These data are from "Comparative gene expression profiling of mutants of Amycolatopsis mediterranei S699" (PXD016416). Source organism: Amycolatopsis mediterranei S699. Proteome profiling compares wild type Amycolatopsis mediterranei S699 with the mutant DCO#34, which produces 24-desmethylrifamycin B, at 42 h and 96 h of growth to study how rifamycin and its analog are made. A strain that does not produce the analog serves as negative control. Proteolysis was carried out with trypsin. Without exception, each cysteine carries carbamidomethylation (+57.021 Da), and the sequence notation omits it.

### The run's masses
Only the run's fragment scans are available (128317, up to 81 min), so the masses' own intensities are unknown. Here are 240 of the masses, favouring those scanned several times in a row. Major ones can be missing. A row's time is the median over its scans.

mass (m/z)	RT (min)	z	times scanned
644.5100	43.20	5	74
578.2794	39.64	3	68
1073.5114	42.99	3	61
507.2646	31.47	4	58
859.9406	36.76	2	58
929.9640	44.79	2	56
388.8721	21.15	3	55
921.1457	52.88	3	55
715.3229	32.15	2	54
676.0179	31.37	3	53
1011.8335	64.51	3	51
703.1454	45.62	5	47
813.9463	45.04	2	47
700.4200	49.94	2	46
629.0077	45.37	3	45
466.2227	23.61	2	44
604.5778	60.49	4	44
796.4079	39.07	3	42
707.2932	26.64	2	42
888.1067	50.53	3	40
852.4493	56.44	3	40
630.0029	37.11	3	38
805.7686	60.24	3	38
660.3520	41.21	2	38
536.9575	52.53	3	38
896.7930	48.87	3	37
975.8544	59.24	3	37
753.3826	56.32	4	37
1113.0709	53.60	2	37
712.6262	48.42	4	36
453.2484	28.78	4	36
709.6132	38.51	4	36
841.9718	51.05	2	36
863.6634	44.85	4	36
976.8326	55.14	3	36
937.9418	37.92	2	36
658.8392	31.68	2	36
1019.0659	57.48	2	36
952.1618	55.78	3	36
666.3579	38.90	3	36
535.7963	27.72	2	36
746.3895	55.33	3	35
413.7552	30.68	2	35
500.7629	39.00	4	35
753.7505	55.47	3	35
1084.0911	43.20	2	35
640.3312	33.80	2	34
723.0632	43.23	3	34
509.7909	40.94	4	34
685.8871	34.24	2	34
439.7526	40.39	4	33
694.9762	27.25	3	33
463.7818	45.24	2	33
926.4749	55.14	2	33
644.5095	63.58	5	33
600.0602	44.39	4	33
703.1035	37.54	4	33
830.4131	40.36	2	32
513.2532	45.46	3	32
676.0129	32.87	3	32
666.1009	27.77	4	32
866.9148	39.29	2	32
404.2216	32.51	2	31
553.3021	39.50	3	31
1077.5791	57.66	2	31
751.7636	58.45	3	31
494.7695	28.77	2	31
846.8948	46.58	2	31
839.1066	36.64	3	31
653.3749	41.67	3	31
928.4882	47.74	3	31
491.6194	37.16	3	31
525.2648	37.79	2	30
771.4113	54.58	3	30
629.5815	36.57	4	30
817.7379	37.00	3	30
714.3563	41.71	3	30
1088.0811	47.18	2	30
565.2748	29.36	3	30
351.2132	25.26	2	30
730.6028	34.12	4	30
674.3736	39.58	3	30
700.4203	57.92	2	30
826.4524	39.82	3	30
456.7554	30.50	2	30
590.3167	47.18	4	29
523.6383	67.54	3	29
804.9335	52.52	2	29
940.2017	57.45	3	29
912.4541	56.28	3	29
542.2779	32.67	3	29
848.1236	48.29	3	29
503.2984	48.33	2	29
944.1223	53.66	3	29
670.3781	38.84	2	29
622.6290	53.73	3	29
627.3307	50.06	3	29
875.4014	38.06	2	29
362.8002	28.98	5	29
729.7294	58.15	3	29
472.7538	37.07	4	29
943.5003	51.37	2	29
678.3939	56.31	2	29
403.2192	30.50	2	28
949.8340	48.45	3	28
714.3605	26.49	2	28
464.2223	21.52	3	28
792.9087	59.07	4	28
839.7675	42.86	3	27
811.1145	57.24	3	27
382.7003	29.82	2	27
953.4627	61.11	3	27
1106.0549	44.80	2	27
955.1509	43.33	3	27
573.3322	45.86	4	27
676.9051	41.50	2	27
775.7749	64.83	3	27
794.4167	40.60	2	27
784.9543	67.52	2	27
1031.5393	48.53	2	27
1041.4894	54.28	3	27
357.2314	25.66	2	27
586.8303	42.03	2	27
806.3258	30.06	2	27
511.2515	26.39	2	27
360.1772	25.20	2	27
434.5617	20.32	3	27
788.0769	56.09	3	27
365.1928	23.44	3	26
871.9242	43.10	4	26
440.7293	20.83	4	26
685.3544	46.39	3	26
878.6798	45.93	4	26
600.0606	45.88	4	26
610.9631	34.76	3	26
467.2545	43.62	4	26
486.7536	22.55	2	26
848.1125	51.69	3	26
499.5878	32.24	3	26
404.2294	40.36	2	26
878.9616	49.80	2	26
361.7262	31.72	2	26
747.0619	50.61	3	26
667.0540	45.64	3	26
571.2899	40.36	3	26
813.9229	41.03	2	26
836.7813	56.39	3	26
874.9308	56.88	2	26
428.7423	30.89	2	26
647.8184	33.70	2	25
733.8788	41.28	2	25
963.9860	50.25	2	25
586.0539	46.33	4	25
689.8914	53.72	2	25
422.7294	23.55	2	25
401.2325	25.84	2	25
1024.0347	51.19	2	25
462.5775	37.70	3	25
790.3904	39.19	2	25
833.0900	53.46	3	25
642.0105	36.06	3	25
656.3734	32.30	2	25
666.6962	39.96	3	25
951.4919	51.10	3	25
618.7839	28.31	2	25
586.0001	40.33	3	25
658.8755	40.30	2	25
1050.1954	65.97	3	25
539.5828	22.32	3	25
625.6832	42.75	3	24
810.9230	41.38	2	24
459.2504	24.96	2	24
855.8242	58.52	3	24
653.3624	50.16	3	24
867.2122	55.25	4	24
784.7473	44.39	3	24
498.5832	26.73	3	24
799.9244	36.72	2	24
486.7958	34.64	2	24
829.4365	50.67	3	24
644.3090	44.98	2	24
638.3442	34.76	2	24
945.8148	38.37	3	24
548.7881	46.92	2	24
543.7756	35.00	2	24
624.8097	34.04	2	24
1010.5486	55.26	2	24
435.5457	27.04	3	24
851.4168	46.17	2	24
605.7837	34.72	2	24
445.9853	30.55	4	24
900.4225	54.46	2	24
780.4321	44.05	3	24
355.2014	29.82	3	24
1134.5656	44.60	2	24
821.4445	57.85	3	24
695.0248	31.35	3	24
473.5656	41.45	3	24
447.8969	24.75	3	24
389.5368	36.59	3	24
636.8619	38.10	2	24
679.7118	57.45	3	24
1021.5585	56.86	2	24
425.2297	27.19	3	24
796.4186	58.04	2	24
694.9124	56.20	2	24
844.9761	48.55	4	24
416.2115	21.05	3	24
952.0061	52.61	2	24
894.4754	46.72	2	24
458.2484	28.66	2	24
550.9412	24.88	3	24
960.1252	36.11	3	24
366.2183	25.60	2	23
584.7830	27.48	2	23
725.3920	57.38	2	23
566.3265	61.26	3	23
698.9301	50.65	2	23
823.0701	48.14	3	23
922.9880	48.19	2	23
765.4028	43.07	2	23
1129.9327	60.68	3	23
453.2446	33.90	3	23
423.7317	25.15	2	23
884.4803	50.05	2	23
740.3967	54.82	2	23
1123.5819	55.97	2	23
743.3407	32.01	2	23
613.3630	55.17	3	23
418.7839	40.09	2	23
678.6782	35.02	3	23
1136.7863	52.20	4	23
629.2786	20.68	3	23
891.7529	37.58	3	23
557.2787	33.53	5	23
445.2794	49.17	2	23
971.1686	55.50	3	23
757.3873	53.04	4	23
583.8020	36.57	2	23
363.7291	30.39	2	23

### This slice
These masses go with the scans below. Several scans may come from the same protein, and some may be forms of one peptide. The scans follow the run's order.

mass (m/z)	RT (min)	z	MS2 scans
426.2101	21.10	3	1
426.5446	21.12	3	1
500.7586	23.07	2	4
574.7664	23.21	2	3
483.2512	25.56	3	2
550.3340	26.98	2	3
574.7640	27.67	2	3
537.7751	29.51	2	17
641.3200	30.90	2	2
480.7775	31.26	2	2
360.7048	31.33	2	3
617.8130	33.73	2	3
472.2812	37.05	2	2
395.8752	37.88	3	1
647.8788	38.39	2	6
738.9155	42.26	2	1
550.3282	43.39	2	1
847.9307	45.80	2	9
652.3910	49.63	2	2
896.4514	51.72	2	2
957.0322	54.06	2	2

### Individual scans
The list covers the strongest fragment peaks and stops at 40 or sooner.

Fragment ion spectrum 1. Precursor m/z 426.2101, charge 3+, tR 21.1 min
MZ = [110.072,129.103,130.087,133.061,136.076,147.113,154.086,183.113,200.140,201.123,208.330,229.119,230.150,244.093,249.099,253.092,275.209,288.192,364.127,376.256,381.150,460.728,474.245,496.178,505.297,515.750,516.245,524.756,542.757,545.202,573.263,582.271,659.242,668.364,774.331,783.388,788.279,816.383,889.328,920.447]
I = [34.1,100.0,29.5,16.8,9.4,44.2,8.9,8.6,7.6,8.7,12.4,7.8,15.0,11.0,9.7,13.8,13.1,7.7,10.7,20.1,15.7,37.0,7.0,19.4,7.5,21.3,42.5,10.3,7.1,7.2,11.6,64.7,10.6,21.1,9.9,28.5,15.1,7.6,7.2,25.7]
Peak labels: y1 at 147.113, y2 at 275.209, y3 at 376.256, y4 at 505.297, y5 at 668.364, y6 at 783.388, y7 at 920.447, y7(2+) at 460.728, y8(2+) at 524.756, y9(2+) at 582.271, b2 at 229.119, y1-18 at 129.103, y1-17 at 130.087, y8-18(2+) at 515.750, y8-17(2+) at 516.245, y9-18(2+) at 573.263, a2 at 201.123, internal TK at 230.150, internal DQ at 244.093, internal HD at 253.092, internal DQH at 381.150, internal DQHD at 496.178, internal HDYE at 545.202, immonium H at 110.072, immonium Y at 136.076
Assignment: IDQHDYETKK, 99%
Protein: Translation initiation factor IF-3 (infC, A0A9R0UBG6)

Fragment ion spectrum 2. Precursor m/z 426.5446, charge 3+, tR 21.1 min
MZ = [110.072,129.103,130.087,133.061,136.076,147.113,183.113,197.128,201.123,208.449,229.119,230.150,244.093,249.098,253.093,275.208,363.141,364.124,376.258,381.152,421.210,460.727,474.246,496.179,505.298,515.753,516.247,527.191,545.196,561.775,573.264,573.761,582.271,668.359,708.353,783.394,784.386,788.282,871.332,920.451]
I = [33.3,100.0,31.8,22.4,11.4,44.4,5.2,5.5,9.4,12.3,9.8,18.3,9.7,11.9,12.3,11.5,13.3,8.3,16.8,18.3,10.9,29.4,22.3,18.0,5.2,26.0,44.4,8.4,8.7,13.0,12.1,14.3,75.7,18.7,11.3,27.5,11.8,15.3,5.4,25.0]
Peak labels: y1 at 147.113, y2 at 275.208, y3 at 376.258, y4 at 505.298, y5 at 668.359, y6 at 783.394, y7 at 920.451, y7(2+) at 460.727, y9(2+) at 582.271, b2 at 229.119, y1-18 at 129.103, y1-17 at 130.087, y8-18(2+) at 515.753, y8-17(2+) at 516.247, y9-18(2+) at 573.264, y9-17(2+) at 573.761, a2 at 201.123, internal TK at 230.150, internal DQ at 244.093, internal HD at 253.093, internal DQH at 381.152, internal DQHD at 496.179, immonium H at 110.072, immonium Y at 136.076
Assignment: IDQHDYETKK picked at isotope +1, 99%
Protein: Translation initiation factor IF-3 (infC, A0A9R0UBG6)

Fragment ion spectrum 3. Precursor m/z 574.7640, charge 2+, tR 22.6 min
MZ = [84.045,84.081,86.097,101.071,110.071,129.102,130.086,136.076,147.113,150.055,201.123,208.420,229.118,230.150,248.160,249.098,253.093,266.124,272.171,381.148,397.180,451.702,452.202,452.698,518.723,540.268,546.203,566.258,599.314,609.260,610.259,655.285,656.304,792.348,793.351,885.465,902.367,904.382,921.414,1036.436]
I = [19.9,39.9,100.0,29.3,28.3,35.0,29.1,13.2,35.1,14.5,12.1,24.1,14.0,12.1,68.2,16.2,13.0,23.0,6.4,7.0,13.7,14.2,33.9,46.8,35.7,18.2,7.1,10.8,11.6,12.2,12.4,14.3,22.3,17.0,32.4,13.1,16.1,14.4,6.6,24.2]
Relative to scan 1, this peptide measures about 128.10 Da lighter. Shared peaks include scan 1's b2 and y1. Moved by the same mass: that scan's y3 to 248.160 (y2 here), y5 to 540.268 (y4 here), y6 to 655.285 (y5 here), y7 to 792.348 (y6 here).
Peak labels: y1 at 147.113, y2 at 248.160, y4 at 540.268, y5 at 655.285, y6 at 792.348, b2 at 229.118, b5 at 609.260, y1-18 at 129.102, y1-17 at 130.086, y2-18 at 230.150, y7-18(2+) at 451.702, a2 at 201.123, precursor-17(2+) at 566.258, internal HD at 253.093, internal QH at 266.124, internal DQH at 381.148, immonium E-18 at 84.045, immonium K-17 at 84.081, immonium L/I at 86.097, immonium Q at 101.071, immonium H at 110.071, immonium Y at 136.076
Assignment: IDQHDYETK, 99%
Protein: Translation initiation factor IF-3 (infC, A0A9R0UBG6)

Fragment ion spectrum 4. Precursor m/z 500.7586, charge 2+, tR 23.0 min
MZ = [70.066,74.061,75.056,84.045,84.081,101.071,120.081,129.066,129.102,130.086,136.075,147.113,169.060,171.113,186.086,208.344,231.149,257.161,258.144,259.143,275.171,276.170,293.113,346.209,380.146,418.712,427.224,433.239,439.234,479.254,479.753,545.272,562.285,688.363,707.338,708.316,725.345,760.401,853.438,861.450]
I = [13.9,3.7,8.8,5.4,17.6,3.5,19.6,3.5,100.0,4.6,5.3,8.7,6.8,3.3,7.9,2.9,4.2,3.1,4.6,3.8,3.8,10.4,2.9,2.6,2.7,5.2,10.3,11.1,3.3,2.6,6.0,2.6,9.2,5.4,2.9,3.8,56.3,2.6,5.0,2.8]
Peak labels: y1 at 147.113, y2 at 275.171, y3 at 346.209, y4 at 433.239, y5 at 562.285, y6 at 725.345, y7 at 853.438, y7(2+) at 427.224, b2 at 276.170, b3 at 439.234, y1-18 at 129.102, y1-17 at 130.086, y2-18 at 257.161, y2-17 at 258.144, y6-18 at 707.338, y6-17 at 708.316, y7-17(2+) at 418.712, b2-17 at 259.143, internal YE at 293.113, internal YES at 380.146, immonium E-18 at 84.045, immonium K-17 at 84.081, immonium Q at 101.071, immonium F at 120.081, immonium Y at 136.075
Assignment: FKYESAQK, 99%
Protein: Translation initiation factor IF-3 (infC, A0A9R0UBG6)

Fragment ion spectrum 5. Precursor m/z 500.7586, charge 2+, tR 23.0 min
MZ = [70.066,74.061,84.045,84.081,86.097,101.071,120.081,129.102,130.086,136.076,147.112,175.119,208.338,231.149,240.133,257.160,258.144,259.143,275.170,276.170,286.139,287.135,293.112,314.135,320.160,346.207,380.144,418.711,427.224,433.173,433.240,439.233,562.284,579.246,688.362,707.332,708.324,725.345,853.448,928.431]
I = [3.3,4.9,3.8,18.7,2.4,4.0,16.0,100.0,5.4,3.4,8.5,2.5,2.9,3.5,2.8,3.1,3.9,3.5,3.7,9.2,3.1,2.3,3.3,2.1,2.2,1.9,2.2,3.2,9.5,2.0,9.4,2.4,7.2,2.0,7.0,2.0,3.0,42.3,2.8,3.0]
The same precursor as scan 4 and at about the same time. Recurring here: that scan's b3, y1, y2, y3, y4, y5, y6 and y7(2+).
Peak labels: y1 at 147.112, y2 at 275.170, y3 at 346.207, y4 at 433.240, y5 at 562.284, y6 at 725.345, y7(2+) at 427.224, b2 at 276.170, b3 at 439.233, y1-18 at 129.102, y1-17 at 130.086, y2-18 at 257.160, y2-17 at 258.144, y6-18 at 707.332, y7-17(2+) at 418.711, b2-17 at 259.143, internal SAQ at 287.135, internal YE at 293.112, internal YES at 380.144, immonium E-18 at 84.045, immonium K-17 at 84.081, immonium Q at 101.071, immonium F at 120.081, immonium Y at 136.076
Assignment: FKYESAQK, 99%
Protein: Translation initiation factor IF-3 (infC, A0A9R0UBG6)

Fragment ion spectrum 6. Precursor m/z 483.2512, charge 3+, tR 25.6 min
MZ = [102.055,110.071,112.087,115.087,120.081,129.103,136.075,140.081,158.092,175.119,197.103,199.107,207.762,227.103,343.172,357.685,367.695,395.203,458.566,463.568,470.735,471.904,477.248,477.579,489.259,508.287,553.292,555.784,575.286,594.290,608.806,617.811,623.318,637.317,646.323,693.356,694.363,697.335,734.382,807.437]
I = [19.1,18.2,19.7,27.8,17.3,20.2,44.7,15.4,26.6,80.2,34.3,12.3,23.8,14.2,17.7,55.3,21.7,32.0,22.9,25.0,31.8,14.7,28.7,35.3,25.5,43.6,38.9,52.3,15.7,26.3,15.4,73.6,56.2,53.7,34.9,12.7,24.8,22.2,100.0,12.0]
Peak labels: y1 at 175.119, y3 at 395.203, y4 at 508.287, y6 at 734.382, y6(2+) at 367.695, y8(2+) at 489.259, y9(2+) at 553.292, y10(2+) at 617.811, b3 at 343.172, b6(2+) at 357.685, b8(2+) at 470.735, b10(2+) at 555.784, b11(2+) at 637.317, y1-17 at 158.092, y10-18(2+) at 608.806, b2-17 at 197.103, b6-17 at 697.335, precursor-18(3+) at 477.248, precursor-17(3+) at 477.579, internal PE-28 at 199.107, internal PE at 227.103, immonium E at 102.055, immonium R-17 at 112.087, immonium Y at 136.075
Assignment: GREQSRPELGYR, 99%
Protein: Translation initiation factor IF-3 (infC, A0A9R0UBG6)

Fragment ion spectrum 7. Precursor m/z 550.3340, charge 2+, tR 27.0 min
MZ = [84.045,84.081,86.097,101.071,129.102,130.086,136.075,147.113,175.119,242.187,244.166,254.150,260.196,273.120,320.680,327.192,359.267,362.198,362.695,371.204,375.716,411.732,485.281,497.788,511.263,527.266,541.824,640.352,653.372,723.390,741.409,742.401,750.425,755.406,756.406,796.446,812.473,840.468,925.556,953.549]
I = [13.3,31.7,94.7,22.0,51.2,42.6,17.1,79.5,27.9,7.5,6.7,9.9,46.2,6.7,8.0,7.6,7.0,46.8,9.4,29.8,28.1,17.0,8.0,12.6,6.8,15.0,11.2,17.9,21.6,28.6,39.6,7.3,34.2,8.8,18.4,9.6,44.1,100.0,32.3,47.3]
Peak labels: y1 at 147.113, y2 at 260.196, y3 at 359.267, b4 at 527.266, b5 at 640.352, b5(2+) at 320.680, b6(2+) at 371.204, b7 at 840.468, b8 at 953.549, y1-18 at 129.102, y1-17 at 130.086, y2-18 at 242.187, b6-18 at 723.390, b6-18(2+) at 362.198, b7-18(2+) at 411.732, a7 at 812.473, a8 at 925.556, precursor-17(2+) at 541.824, immonium Q-17 at 84.045, immonium K-17 at 84.081, immonium L/I at 86.097, immonium Q at 101.071
Assignment: RNQQLTVIK, 99%
Protein: Translation initiation factor IF-3 (infC, A0A9R0UBG6)

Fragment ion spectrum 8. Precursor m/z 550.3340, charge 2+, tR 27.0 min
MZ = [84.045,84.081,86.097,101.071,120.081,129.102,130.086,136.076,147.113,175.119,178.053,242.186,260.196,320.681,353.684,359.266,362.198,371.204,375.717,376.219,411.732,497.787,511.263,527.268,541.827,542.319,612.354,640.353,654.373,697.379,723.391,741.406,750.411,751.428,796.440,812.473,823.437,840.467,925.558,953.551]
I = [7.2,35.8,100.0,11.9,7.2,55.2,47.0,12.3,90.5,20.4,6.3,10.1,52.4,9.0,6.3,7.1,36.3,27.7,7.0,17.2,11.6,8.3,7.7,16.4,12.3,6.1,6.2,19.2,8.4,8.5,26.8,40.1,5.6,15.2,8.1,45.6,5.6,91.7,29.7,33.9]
The same precursor as scan 7 and at about the same time. The peaks in common include that scan's b5, b5(2+), b6(2+), b7, b8, y1, y2 and y3.
Peak labels: y1 at 147.113, y2 at 260.196, y3 at 359.266, b4 at 527.268, b5 at 640.353, b5(2+) at 320.681, b6 at 741.406, b6(2+) at 371.204, b7 at 840.467, b8 at 953.551, y1-18 at 129.102, y1-17 at 130.086, y2-18 at 242.186, b6-18 at 723.391, b6-18(2+) at 362.198, b7-17 at 823.437, b7-18(2+) at 411.732, a5 at 612.354, a7 at 812.473, a8 at 925.558, immonium Q-17 at 84.045, immonium K-17 at 84.081, immonium L/I at 86.097, immonium Q at 101.071
Assignment: RNQQLTVIK, 99%
Protein: Translation initiation factor IF-3 (infC, A0A9R0UBG6)

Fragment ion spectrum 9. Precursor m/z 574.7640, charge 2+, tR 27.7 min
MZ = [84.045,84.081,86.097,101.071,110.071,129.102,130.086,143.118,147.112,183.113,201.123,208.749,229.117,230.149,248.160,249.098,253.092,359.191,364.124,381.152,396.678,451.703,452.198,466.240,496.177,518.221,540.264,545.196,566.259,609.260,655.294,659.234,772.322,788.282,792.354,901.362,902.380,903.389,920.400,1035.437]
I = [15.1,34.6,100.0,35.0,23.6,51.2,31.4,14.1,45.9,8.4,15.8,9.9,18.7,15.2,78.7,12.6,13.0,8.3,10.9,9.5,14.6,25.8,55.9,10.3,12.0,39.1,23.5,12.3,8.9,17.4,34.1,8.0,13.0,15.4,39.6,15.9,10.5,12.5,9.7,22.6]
The same precursor as scan 3, but 5 min later. Shared peaks include that scan's b2, b5, y1, y2, y4, y5 and y6.
Peak labels: y1 at 147.112, y2 at 248.160, y4 at 540.264, y5 at 655.294, y6 at 792.354, y6(2+) at 396.678, y7 at 920.400, y8 at 1035.437, y8(2+) at 518.221, b2 at 229.117, b5 at 609.260, b6 at 772.322, b7 at 901.362, y1-18 at 129.102, y1-17 at 130.086, y2-18 at 230.149, y3-18 at 359.191, y7-17 at 903.389, y7-18(2+) at 451.703, y7-17(2+) at 452.198, a2 at 201.123, internal HD at 253.092, internal DQH at 381.152, internal DQHD at 496.177, internal HDYE at 545.196, immonium E-18 at 84.045, immonium K-17 at 84.081, immonium L/I at 86.097, immonium Q at 101.071, immonium H at 110.071
Assignment: IDQHDYETK, 99%
Protein: Translation initiation factor IF-3 (infC, A0A9R0UBG6)

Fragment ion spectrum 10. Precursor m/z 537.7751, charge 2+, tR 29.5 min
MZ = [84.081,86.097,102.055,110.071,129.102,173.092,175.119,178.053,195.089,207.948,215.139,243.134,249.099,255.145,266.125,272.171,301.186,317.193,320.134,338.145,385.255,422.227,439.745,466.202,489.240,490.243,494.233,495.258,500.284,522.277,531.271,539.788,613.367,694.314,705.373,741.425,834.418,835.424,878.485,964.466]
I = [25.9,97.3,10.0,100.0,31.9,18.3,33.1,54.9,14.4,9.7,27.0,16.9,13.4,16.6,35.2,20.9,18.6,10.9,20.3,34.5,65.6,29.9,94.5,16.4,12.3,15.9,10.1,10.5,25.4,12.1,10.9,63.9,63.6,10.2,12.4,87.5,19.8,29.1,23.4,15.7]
Peak labels: none made
Assignment: unknown

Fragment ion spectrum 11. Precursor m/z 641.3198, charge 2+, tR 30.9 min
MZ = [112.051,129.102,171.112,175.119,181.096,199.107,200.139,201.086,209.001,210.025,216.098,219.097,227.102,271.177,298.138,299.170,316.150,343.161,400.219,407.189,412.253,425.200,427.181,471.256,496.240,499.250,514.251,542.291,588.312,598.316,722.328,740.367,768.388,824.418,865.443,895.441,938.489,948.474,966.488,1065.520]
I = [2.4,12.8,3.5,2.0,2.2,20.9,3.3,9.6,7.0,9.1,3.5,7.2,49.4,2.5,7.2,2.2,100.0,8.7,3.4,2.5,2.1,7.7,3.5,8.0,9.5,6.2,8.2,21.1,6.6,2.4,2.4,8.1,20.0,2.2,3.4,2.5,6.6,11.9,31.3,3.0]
Peak labels: y2 at 219.097, y3 at 316.150, y5 at 514.251, b2 at 200.139, b3 at 271.177, b4 at 400.219, b5 at 471.256, b6 at 542.291, b8 at 768.388, b9 at 865.443, b10 at 966.488, y2-18 at 201.086, y3-18 at 298.138, y5-18 at 496.240, y7-18 at 722.328, b10-18 at 948.474, a10 at 938.489, internal PT-28 at 171.112, internal PT-18 at 181.096, internal PT at 199.107, internal PE at 227.102, internal AEAA at 343.161, internal PEPT at 425.200
Assignment: AKAEAAPEPTPEA, 99%
Protein: Translation initiation factor IF-3 (infC, A0A9R0UBG6)

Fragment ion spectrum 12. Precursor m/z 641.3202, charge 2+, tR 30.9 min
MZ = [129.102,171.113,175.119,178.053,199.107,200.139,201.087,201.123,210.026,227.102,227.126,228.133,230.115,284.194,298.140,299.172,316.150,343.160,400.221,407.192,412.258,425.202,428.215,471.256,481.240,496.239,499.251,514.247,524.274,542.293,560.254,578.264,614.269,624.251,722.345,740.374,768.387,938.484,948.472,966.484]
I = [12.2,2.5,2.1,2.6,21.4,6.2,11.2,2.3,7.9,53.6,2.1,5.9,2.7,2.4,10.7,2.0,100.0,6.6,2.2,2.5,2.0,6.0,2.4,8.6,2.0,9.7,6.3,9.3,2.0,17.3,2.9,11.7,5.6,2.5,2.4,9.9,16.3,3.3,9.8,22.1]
Same precursor as scan 11 and at about the same time. Shared peaks include that scan's b2, b4, b5, b6, b8, b10, y3 and y5.
Peak labels: y3 at 316.150, y5 at 514.247, b2 at 200.139, b4 at 400.221, b5 at 471.256, b6 at 542.293, b8 at 768.387, b10 at 966.484, y2-18 at 201.087, y3-18 at 298.140, y5-18 at 496.239, b10-18 at 948.472, internal PT-28 at 171.113, internal PT at 199.107, internal PE at 227.102, internal AEAA at 343.160, internal PEPT at 425.202
Assignment: AKAEAAPEPTPEA, 99%
Protein: Translation initiation factor IF-3 (infC, A0A9R0UBG6)

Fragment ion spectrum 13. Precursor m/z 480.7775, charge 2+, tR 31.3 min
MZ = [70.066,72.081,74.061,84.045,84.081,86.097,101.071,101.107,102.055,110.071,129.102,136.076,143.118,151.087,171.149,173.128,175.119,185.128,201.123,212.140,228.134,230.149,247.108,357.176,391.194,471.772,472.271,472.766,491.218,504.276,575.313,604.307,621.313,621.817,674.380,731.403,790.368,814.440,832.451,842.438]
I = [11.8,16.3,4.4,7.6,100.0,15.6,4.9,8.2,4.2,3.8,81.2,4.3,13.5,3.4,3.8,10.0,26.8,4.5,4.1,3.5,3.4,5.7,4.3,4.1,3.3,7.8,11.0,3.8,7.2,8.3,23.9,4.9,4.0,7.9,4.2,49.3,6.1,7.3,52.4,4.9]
Peak labels: y7 at 832.451, b7 at 814.440, y1-18 at 129.102, y2-17 at 201.123, a1 at 101.107, a2 at 230.149, precursor-18(2+) at 471.772, precursor-17(2+) at 472.271, immonium E-18 at 84.045, immonium K-17 at 84.081, immonium L/I at 86.097, immonium E at 102.055
Assignment: KELRESAK, 45%
Protein: Integral membrane protein (RAM_29305, A0A9R0UB45), if the peptide is right

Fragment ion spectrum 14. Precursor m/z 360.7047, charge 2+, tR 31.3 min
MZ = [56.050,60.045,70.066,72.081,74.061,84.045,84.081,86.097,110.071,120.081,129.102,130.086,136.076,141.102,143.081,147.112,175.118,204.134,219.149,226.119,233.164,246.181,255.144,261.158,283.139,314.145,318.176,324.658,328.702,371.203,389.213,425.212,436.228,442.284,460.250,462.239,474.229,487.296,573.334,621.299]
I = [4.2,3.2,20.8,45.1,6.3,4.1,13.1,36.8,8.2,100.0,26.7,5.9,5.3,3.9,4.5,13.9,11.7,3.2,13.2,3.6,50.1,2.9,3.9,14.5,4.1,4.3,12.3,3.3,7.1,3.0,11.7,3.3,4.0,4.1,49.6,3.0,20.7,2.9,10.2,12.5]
Peak labels: y1 at 147.112, y3 at 318.176, y4 at 389.213, y6 at 573.334, b2 at 261.158, b5 at 460.250, y1-18 at 129.102, y1-17 at 130.086, y4-18 at 371.203, a2 at 233.164, internal AA at 143.081, internal AAGN at 314.145, immonium K-17 at 84.081, immonium L/I at 86.097, immonium F at 120.081
Assignment: FLAAGNK, 99%
Protein: Translation initiation factor IF-3 (infC, A0A9R0UBG6)

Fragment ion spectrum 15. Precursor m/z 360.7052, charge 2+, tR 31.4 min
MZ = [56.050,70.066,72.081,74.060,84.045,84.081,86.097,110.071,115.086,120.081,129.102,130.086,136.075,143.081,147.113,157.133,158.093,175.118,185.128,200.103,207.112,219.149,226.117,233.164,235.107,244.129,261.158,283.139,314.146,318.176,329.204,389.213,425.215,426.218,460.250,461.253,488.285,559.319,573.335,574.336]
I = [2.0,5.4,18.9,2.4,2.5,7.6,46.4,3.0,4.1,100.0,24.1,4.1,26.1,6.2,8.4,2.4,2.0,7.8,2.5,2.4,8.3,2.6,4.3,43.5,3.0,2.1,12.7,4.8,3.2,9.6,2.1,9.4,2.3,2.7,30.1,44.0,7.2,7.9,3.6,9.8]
Same precursor as scan 14 and at about the same time. Shared peaks include that scan's b2, b5, y1, y3, y4 and y6.
Peak labels: y1 at 147.113, y3 at 318.176, y4 at 389.213, y6 at 573.335, b2 at 261.158, b5 at 460.250, y1-18 at 129.102, y1-17 at 130.086, y2-17 at 244.129, a2 at 233.164, internal AA-28 at 115.086, internal AA at 143.081, internal LA-28 at 157.133, internal LA at 185.128, internal AAG at 200.103, internal AAGN at 314.146, immonium K-17 at 84.081, immonium L/I at 86.097, immonium F at 120.081
Assignment: FLAAGNK, 99%
Protein: Translation initiation factor IF-3 (infC, A0A9R0UBG6)

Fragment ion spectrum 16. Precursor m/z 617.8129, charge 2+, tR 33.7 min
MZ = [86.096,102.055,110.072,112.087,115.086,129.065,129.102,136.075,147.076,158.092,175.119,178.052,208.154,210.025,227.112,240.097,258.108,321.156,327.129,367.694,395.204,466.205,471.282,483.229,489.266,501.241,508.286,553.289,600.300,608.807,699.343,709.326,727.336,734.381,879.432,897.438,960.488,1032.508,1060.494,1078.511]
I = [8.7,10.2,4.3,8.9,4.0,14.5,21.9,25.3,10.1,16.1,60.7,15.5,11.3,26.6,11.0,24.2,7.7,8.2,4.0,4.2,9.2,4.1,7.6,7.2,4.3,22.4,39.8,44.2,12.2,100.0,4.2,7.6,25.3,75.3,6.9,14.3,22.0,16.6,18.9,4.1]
Against scan 6, the neutral mass is about 213.12 Da lighter. Recurring here: that scan's y1, y3, y4, y6, y6(2+) and y9(2+).
Peak labels: y1 at 175.119, y3 at 395.204, y4 at 508.286, y6 at 734.381, y6(2+) at 367.694, y9(2+) at 553.289, b2 at 258.108, b4 at 501.241, b6 at 727.336, b8 at 897.438, b9 at 1060.494, y1-17 at 158.092, y2-17 at 321.156, y8-17 at 960.488, b2-18 at 240.097, b3-18 at 327.129, b4-18 at 483.229, b6-18 at 709.326, b8-18 at 879.432, a1 at 102.055, a6 at 699.343, a9 at 1032.508, precursor-18(2+) at 608.807, immonium L/I at 86.096, immonium R-17 at 112.087, immonium Y at 136.075
Assignment: EQSRPELGYR, 99%
Protein: Translation initiation factor IF-3 (infC, A0A9R0UBG6)

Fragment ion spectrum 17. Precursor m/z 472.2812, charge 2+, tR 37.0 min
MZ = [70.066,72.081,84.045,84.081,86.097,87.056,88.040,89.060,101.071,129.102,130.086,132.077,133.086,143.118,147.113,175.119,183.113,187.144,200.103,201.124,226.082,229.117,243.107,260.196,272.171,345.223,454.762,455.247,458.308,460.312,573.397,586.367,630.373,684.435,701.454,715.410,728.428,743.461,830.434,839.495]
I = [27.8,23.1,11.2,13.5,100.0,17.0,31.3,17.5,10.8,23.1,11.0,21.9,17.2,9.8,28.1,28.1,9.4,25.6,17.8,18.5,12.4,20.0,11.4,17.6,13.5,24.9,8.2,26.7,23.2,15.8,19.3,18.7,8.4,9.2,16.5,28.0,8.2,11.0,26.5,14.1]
Peak labels: y1 at 147.113, y2 at 260.196, y4 at 460.312, y5 at 573.397, y6 at 701.454, b2 at 243.107, y1-18 at 129.102, y1-17 at 130.086, b2-17 at 226.082, a1 at 87.056, immonium V at 72.081, immonium Q-17 at 84.045, immonium K-17 at 84.081, immonium L/I at 86.097, immonium Q at 101.071
Assignment: NQQLTVIK, 99%
Protein: Translation initiation factor IF-3 (infC, A0A9R0UBG6)
Apparently also in the isolation window: LDEQIAVR [z=2] - y1 at 175.119, b2 at 229.117, y3 at 345.223, y4 at 458.308, y5 at 586.367, y6 at 715.410, y7 at 830.434

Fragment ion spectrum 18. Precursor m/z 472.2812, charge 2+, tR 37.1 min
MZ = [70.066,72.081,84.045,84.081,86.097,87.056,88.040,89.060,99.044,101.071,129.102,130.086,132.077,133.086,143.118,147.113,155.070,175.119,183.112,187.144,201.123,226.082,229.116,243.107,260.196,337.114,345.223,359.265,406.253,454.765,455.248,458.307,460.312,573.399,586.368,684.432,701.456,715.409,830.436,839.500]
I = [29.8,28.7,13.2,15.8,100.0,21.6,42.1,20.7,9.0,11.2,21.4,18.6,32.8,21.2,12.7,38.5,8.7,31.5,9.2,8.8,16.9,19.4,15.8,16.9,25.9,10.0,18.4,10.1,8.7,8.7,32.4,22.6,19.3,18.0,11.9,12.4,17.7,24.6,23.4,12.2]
Same precursor as scan 17 and at about the same time. Recurring here: scan 17's b2, y1, y2, y4, y5 and y6.
Peak labels: y1 at 147.113, y2 at 260.196, y3 at 359.265, y4 at 460.312, y5 at 573.399, y6 at 701.456, b2 at 243.107, y1-18 at 129.102, y1-17 at 130.086, y6-17 at 684.432, y7-18(2+) at 406.253, b2-17 at 226.082, a1 at 87.056, internal TV-18 at 183.112, internal TV at 201.123, immonium V at 72.081, immonium Q-17 at 84.045, immonium K-17 at 84.081, immonium L/I at 86.097, immonium Q at 101.071
Assignment: NQQLTVIK, 99%
Protein: Translation initiation factor IF-3 (infC, A0A9R0UBG6)
Apparently also in the isolation window: LDEQIAVR [z=2] - y1 at 175.119, b2 at 229.116, y3 at 345.223, y4 at 458.307, y5 at 586.368, y6 at 715.409, y7 at 830.436

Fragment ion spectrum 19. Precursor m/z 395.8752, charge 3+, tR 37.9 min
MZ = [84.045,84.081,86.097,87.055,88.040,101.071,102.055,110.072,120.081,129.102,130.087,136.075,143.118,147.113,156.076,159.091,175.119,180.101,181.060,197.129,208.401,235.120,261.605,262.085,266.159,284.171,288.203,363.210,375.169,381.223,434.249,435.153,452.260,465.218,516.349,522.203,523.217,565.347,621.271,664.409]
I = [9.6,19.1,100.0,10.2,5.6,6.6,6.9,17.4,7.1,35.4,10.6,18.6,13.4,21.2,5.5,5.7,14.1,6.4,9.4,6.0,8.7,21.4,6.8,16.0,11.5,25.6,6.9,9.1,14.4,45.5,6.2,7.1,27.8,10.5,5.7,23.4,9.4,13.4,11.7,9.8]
Peak labels: y1 at 147.113, y2 at 284.171, y3 at 381.223, y4 at 452.260, y5 at 565.347, y6 at 664.409, b2 at 262.085, b3 at 375.169, b4 at 522.203, b5 at 621.271, y1-18 at 129.102, y1-17 at 130.087, y2-18 at 266.159, y3-18 at 363.210, y4-18 at 434.249, a1 at 87.055, internal PH at 235.120, immonium K-17 at 84.081, immonium L/I at 86.097, immonium H at 110.072
Assignment: NM[Oxidation]IM[Oxidation]VLAPHK, 99%
Protein: Translation initiation factor IF-3 (infC, A0A9R0UBG6)

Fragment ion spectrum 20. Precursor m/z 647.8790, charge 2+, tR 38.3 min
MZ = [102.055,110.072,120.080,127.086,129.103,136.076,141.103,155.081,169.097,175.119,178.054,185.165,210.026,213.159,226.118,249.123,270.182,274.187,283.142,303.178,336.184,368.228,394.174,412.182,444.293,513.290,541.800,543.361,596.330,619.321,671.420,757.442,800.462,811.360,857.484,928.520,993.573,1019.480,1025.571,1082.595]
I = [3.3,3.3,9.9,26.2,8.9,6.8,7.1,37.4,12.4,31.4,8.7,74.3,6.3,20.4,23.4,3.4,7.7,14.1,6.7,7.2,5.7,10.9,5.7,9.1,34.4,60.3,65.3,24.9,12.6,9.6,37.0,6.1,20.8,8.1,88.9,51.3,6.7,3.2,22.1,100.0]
Peak labels: y1 at 175.119, y2 at 274.187, y4 at 444.293, y5 at 543.361, y6 at 671.420, y7 at 800.462, y8 at 857.484, y9 at 928.520, y10 at 1025.571, y10(2+) at 513.290, y11 at 1082.595, y11(2+) at 541.800, b2 at 213.159, b3 at 270.182, a2 at 185.165, internal GP-28 at 127.086, internal PA-28 at 141.103, internal GP at 155.081, internal PA at 169.097, internal GPA at 226.118, internal GPAG at 283.142, immonium E at 102.055
Assignment: LVGPAGEQVGIVR, 99%
Protein: Translation initiation factor IF-3 (infC, A0A9R0UBG6)

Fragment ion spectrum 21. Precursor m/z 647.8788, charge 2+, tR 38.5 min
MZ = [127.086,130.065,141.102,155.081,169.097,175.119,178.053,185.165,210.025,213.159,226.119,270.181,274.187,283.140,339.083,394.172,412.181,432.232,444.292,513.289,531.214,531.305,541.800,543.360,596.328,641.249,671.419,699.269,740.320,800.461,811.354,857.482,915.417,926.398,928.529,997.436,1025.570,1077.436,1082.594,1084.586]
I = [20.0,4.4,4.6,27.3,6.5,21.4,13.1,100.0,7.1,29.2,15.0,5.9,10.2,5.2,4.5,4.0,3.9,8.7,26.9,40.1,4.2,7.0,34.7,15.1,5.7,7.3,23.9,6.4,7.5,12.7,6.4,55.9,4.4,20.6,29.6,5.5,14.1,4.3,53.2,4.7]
The same precursor as scan 20 and at about the same time. Shared peaks include scan 20's y5, y6, y7, y8, y10, y10(2+), y11 and y11(2+).
Peak labels: y1 at 175.119, y2 at 274.187, y4 at 444.292, y5 at 543.360, y6 at 671.419, y7 at 800.461, y8 at 857.482, y10 at 1025.570, y10(2+) at 513.289, y11 at 1082.594, y11(2+) at 541.800, b2 at 213.159, b3 at 270.181, a2 at 185.165, internal GP-28 at 127.086, internal PA-28 at 141.102, internal GP at 155.081, internal PA at 169.097, internal GPA at 226.119, internal GPAG at 283.140
Assignment: LVGPAGEQVGIVR, 99%
Protein: Translation initiation factor IF-3 (infC, A0A9R0UBG6)

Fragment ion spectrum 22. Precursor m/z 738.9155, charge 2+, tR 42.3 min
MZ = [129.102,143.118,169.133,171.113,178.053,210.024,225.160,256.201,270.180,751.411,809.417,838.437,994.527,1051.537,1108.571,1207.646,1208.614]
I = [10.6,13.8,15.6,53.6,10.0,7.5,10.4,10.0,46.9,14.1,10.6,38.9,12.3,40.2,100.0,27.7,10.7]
Peak labels: y7 at 751.411, y8 at 838.437, y10 at 994.527, y11 at 1051.537, y12 at 1108.571, y13 at 1207.646, b2 at 171.113, b3 at 270.180, a2 at 143.118
Assignment: VAVVGGGVSGLTAAYR, 90%
Protein: Coproporphyrinogen III oxidase (RAM_13440, A0A9R0NV18)

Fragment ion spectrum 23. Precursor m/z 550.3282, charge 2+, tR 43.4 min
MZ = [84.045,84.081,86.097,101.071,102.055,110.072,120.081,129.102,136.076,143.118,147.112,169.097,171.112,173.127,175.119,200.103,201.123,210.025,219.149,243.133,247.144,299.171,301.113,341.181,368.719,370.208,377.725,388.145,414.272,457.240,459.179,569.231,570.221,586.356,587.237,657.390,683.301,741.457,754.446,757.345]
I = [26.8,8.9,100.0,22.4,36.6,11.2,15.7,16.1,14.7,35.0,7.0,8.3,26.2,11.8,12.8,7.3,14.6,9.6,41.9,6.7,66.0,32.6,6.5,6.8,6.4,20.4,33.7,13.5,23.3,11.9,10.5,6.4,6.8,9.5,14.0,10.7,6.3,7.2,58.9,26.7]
Peak labels: y1 at 147.112, y4 at 414.272, y6 at 586.356, y7 at 657.390, y8 at 754.446, y8(2+) at 377.725, b2 at 247.144, y1-18 at 129.102, y8-18(2+) at 368.719, a2 at 219.149, internal PATA at 341.181, immonium K-17 at 84.081, immonium F at 120.081
Assignment: VFVPATAPAVK, 99%
Protein: Threonine dehydratase (RAM_30110, A0A9R0P1L8)

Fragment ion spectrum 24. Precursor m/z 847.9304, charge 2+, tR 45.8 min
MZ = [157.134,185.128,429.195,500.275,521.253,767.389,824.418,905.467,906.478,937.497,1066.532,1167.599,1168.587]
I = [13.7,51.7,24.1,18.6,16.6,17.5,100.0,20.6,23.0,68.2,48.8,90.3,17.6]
Peak labels: y5 at 521.253, y7 at 767.389, y8 at 824.418, y9 at 937.497, y10 at 1066.532, y11 at 1167.599, b2 at 185.128, b4 at 429.195, a2 at 157.134
Assignment: LAEDVTELGFVESSAK, 99%
Protein: Translation initiation factor IF-3 (infC, A0A9R0UBG6)

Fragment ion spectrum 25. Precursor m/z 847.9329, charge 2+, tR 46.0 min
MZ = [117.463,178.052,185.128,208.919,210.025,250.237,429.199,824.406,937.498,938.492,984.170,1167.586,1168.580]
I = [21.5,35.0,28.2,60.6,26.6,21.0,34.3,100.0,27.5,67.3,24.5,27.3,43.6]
Same precursor as scan 24 and at about the same time. Recurring here: that scan's b2, b4, y8, y9 and y11.
Peak labels: y8 at 824.406, y9 at 937.498, y11 at 1167.586, b2 at 185.128, b4 at 429.199
Assignment: LAEDVTELGFVESSAK, 90%
Protein: Translation initiation factor IF-3 (infC, A0A9R0UBG6)

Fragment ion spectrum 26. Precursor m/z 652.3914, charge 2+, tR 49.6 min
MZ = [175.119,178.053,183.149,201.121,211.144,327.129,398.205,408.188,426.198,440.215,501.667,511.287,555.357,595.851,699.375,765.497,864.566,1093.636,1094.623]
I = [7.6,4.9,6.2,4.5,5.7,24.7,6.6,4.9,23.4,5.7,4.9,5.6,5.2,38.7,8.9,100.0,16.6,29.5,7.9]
Peak labels: y1 at 175.119, y5 at 555.357, y7 at 765.497, y8 at 864.566, y11 at 1093.636, y12(2+) at 595.851, b2 at 211.144, b5 at 440.215, a2 at 183.149, internal PGGD at 327.129, internal PGGDV at 426.198
Assignment: LPGGDVPLGPLLR, 99%
Protein: Coproporphyrinogen III oxidase (RAM_13440, A0A9R0NV18)

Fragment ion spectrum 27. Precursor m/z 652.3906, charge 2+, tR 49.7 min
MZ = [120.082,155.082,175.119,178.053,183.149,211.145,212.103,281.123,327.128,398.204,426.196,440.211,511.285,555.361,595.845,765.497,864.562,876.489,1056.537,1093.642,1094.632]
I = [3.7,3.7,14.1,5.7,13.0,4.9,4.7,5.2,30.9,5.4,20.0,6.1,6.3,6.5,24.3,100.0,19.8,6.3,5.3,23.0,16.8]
The same precursor as scan 26 and at about the same time. Recurring here: scan 26's b2, b5, y1, y5, y7, y8, y11 and y12(2+).
Peak labels: y1 at 175.119, y5 at 555.361, y7 at 765.497, y8 at 864.562, y11 at 1093.642, y12(2+) at 595.845, b2 at 211.145, b5 at 440.211, a2 at 183.149, internal PG at 155.082, internal PGG at 212.103, internal PGGD at 327.128, internal PGGDV at 426.196
Assignment: LPGGDVPLGPLLR, 99%
Protein: Coproporphyrinogen III oxidase (RAM_13440, A0A9R0NV18)

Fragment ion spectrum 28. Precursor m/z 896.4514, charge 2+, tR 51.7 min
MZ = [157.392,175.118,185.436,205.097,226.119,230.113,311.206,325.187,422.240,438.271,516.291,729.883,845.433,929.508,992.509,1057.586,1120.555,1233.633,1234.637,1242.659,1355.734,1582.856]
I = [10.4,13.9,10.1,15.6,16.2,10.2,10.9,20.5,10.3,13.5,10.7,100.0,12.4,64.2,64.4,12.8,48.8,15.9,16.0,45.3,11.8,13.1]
Peak labels: y1 at 175.118, y7 at 845.433, y8 at 992.509, y9 at 1120.555, y10 at 1233.633, y13(2+) at 729.883, b2 at 205.097, internal PGA at 226.119, y10 13C at 1234.637
Assignment: FGEPGALQFDDVELVR, 90%
Protein: Coproporphyrinogen III oxidase (RAM_13440, A0A9R0NV18)

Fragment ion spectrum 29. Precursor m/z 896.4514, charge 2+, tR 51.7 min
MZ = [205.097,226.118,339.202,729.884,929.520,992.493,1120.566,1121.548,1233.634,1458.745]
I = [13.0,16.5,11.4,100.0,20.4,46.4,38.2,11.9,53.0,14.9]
Same precursor as scan 28 and at about the same time. Shared peaks include that scan's b2, y8, y9, y10 and y13(2+).
Peak labels: y8 at 992.493, y9 at 1120.566, y10 at 1233.634, y13 at 1458.745, y13(2+) at 729.884, b2 at 205.097, internal PGA at 226.118, internal PGAL at 339.202
Assignment: FGEPGALQFDDVELVR, 90%
Protein: Coproporphyrinogen III oxidase (RAM_13440, A0A9R0NV18)

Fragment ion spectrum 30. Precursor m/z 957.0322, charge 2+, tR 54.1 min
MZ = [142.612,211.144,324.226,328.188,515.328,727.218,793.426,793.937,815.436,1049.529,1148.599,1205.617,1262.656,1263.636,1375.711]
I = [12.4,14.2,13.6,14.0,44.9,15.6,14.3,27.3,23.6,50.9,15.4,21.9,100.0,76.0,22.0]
Peak labels: y5 at 515.328, y9 at 815.436, y11 at 1049.529, y12 at 1148.599, y13 at 1205.617, y14 at 1262.656, y15 at 1375.711, y17(2+) at 793.426, b3 at 328.188, internal PL at 211.144, internal PLL at 324.226
Assignment: LVDPLLGGVYAGGADGLGLR, 90%
Protein: Coproporphyrinogen III oxidase (RAM_13440, A0A9R0NV18)

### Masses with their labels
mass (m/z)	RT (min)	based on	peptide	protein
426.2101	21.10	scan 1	IDQHDYETKK	infC
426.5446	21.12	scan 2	IDQHDYETKK picked at isotope +1	infC
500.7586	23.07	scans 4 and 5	FKYESAQK	infC
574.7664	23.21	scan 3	IDQHDYETK	infC
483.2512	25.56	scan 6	GREQSRPELGYR	infC
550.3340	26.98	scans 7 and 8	RNQQLTVIK	infC
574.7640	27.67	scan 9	IDQHDYETK	infC
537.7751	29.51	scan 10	not assigned	-
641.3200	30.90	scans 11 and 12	AKAEAAPEPTPEA	infC
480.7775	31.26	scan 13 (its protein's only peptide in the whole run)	KELRESAK (only a guess)	Integral membrane protein (A0A9R0UB45), if the peptide is right (rests on one peptide)
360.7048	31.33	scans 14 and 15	FLAAGNK	infC
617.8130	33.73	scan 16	EQSRPELGYR	infC
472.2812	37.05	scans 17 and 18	NQQLTVIK	infC
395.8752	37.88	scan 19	NM[Oxidation]IM[Oxidation]VLAPHK	infC
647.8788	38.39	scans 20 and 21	LVGPAGEQVGIVR	infC
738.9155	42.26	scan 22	VAVVGGGVSGLTAAYR	Coproporphyrinogen III oxidase (A0A9R0NV18)
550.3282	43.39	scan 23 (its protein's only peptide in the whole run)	VFVPATAPAVK	Threonine dehydratase (A0A9R0P1L8) (rests on one peptide)
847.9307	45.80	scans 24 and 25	LAEDVTELGFVESSAK	infC
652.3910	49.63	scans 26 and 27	LPGGDVPLGPLLR	Coproporphyrinogen III oxidase (A0A9R0NV18)
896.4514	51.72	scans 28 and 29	FGEPGALQFDDVELVR	Coproporphyrinogen III oxidase (A0A9R0NV18)
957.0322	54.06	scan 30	LVDPLLGGVYAGGADGLGLR	Coproporphyrinogen III oxidase (A0A9R0NV18)

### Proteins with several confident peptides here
- Scans 1, 2, 3, 4, 5, 6, 7, 8, 9, 11, 12, 14, 15, 16, 17, 18, 19, 20, 21, 24 and 25: 12 peptides of Translation initiation factor IF-3 (infC, A0A9R0UBG6). These scans cover residues 6-18, 53-60, 66-74, 82-91, 97-103, 112-123, 128-143, 148-157 and 163-175 of its 175 residues.
- Scans 22, 26, 27, 28, 29 and 30: 4 peptides of Coproporphyrinogen III oxidase (RAM_13440, A0A9R0NV18). These scans cover residues 4-19, 135-147, 158-177 and 367-382 of its 466 residues.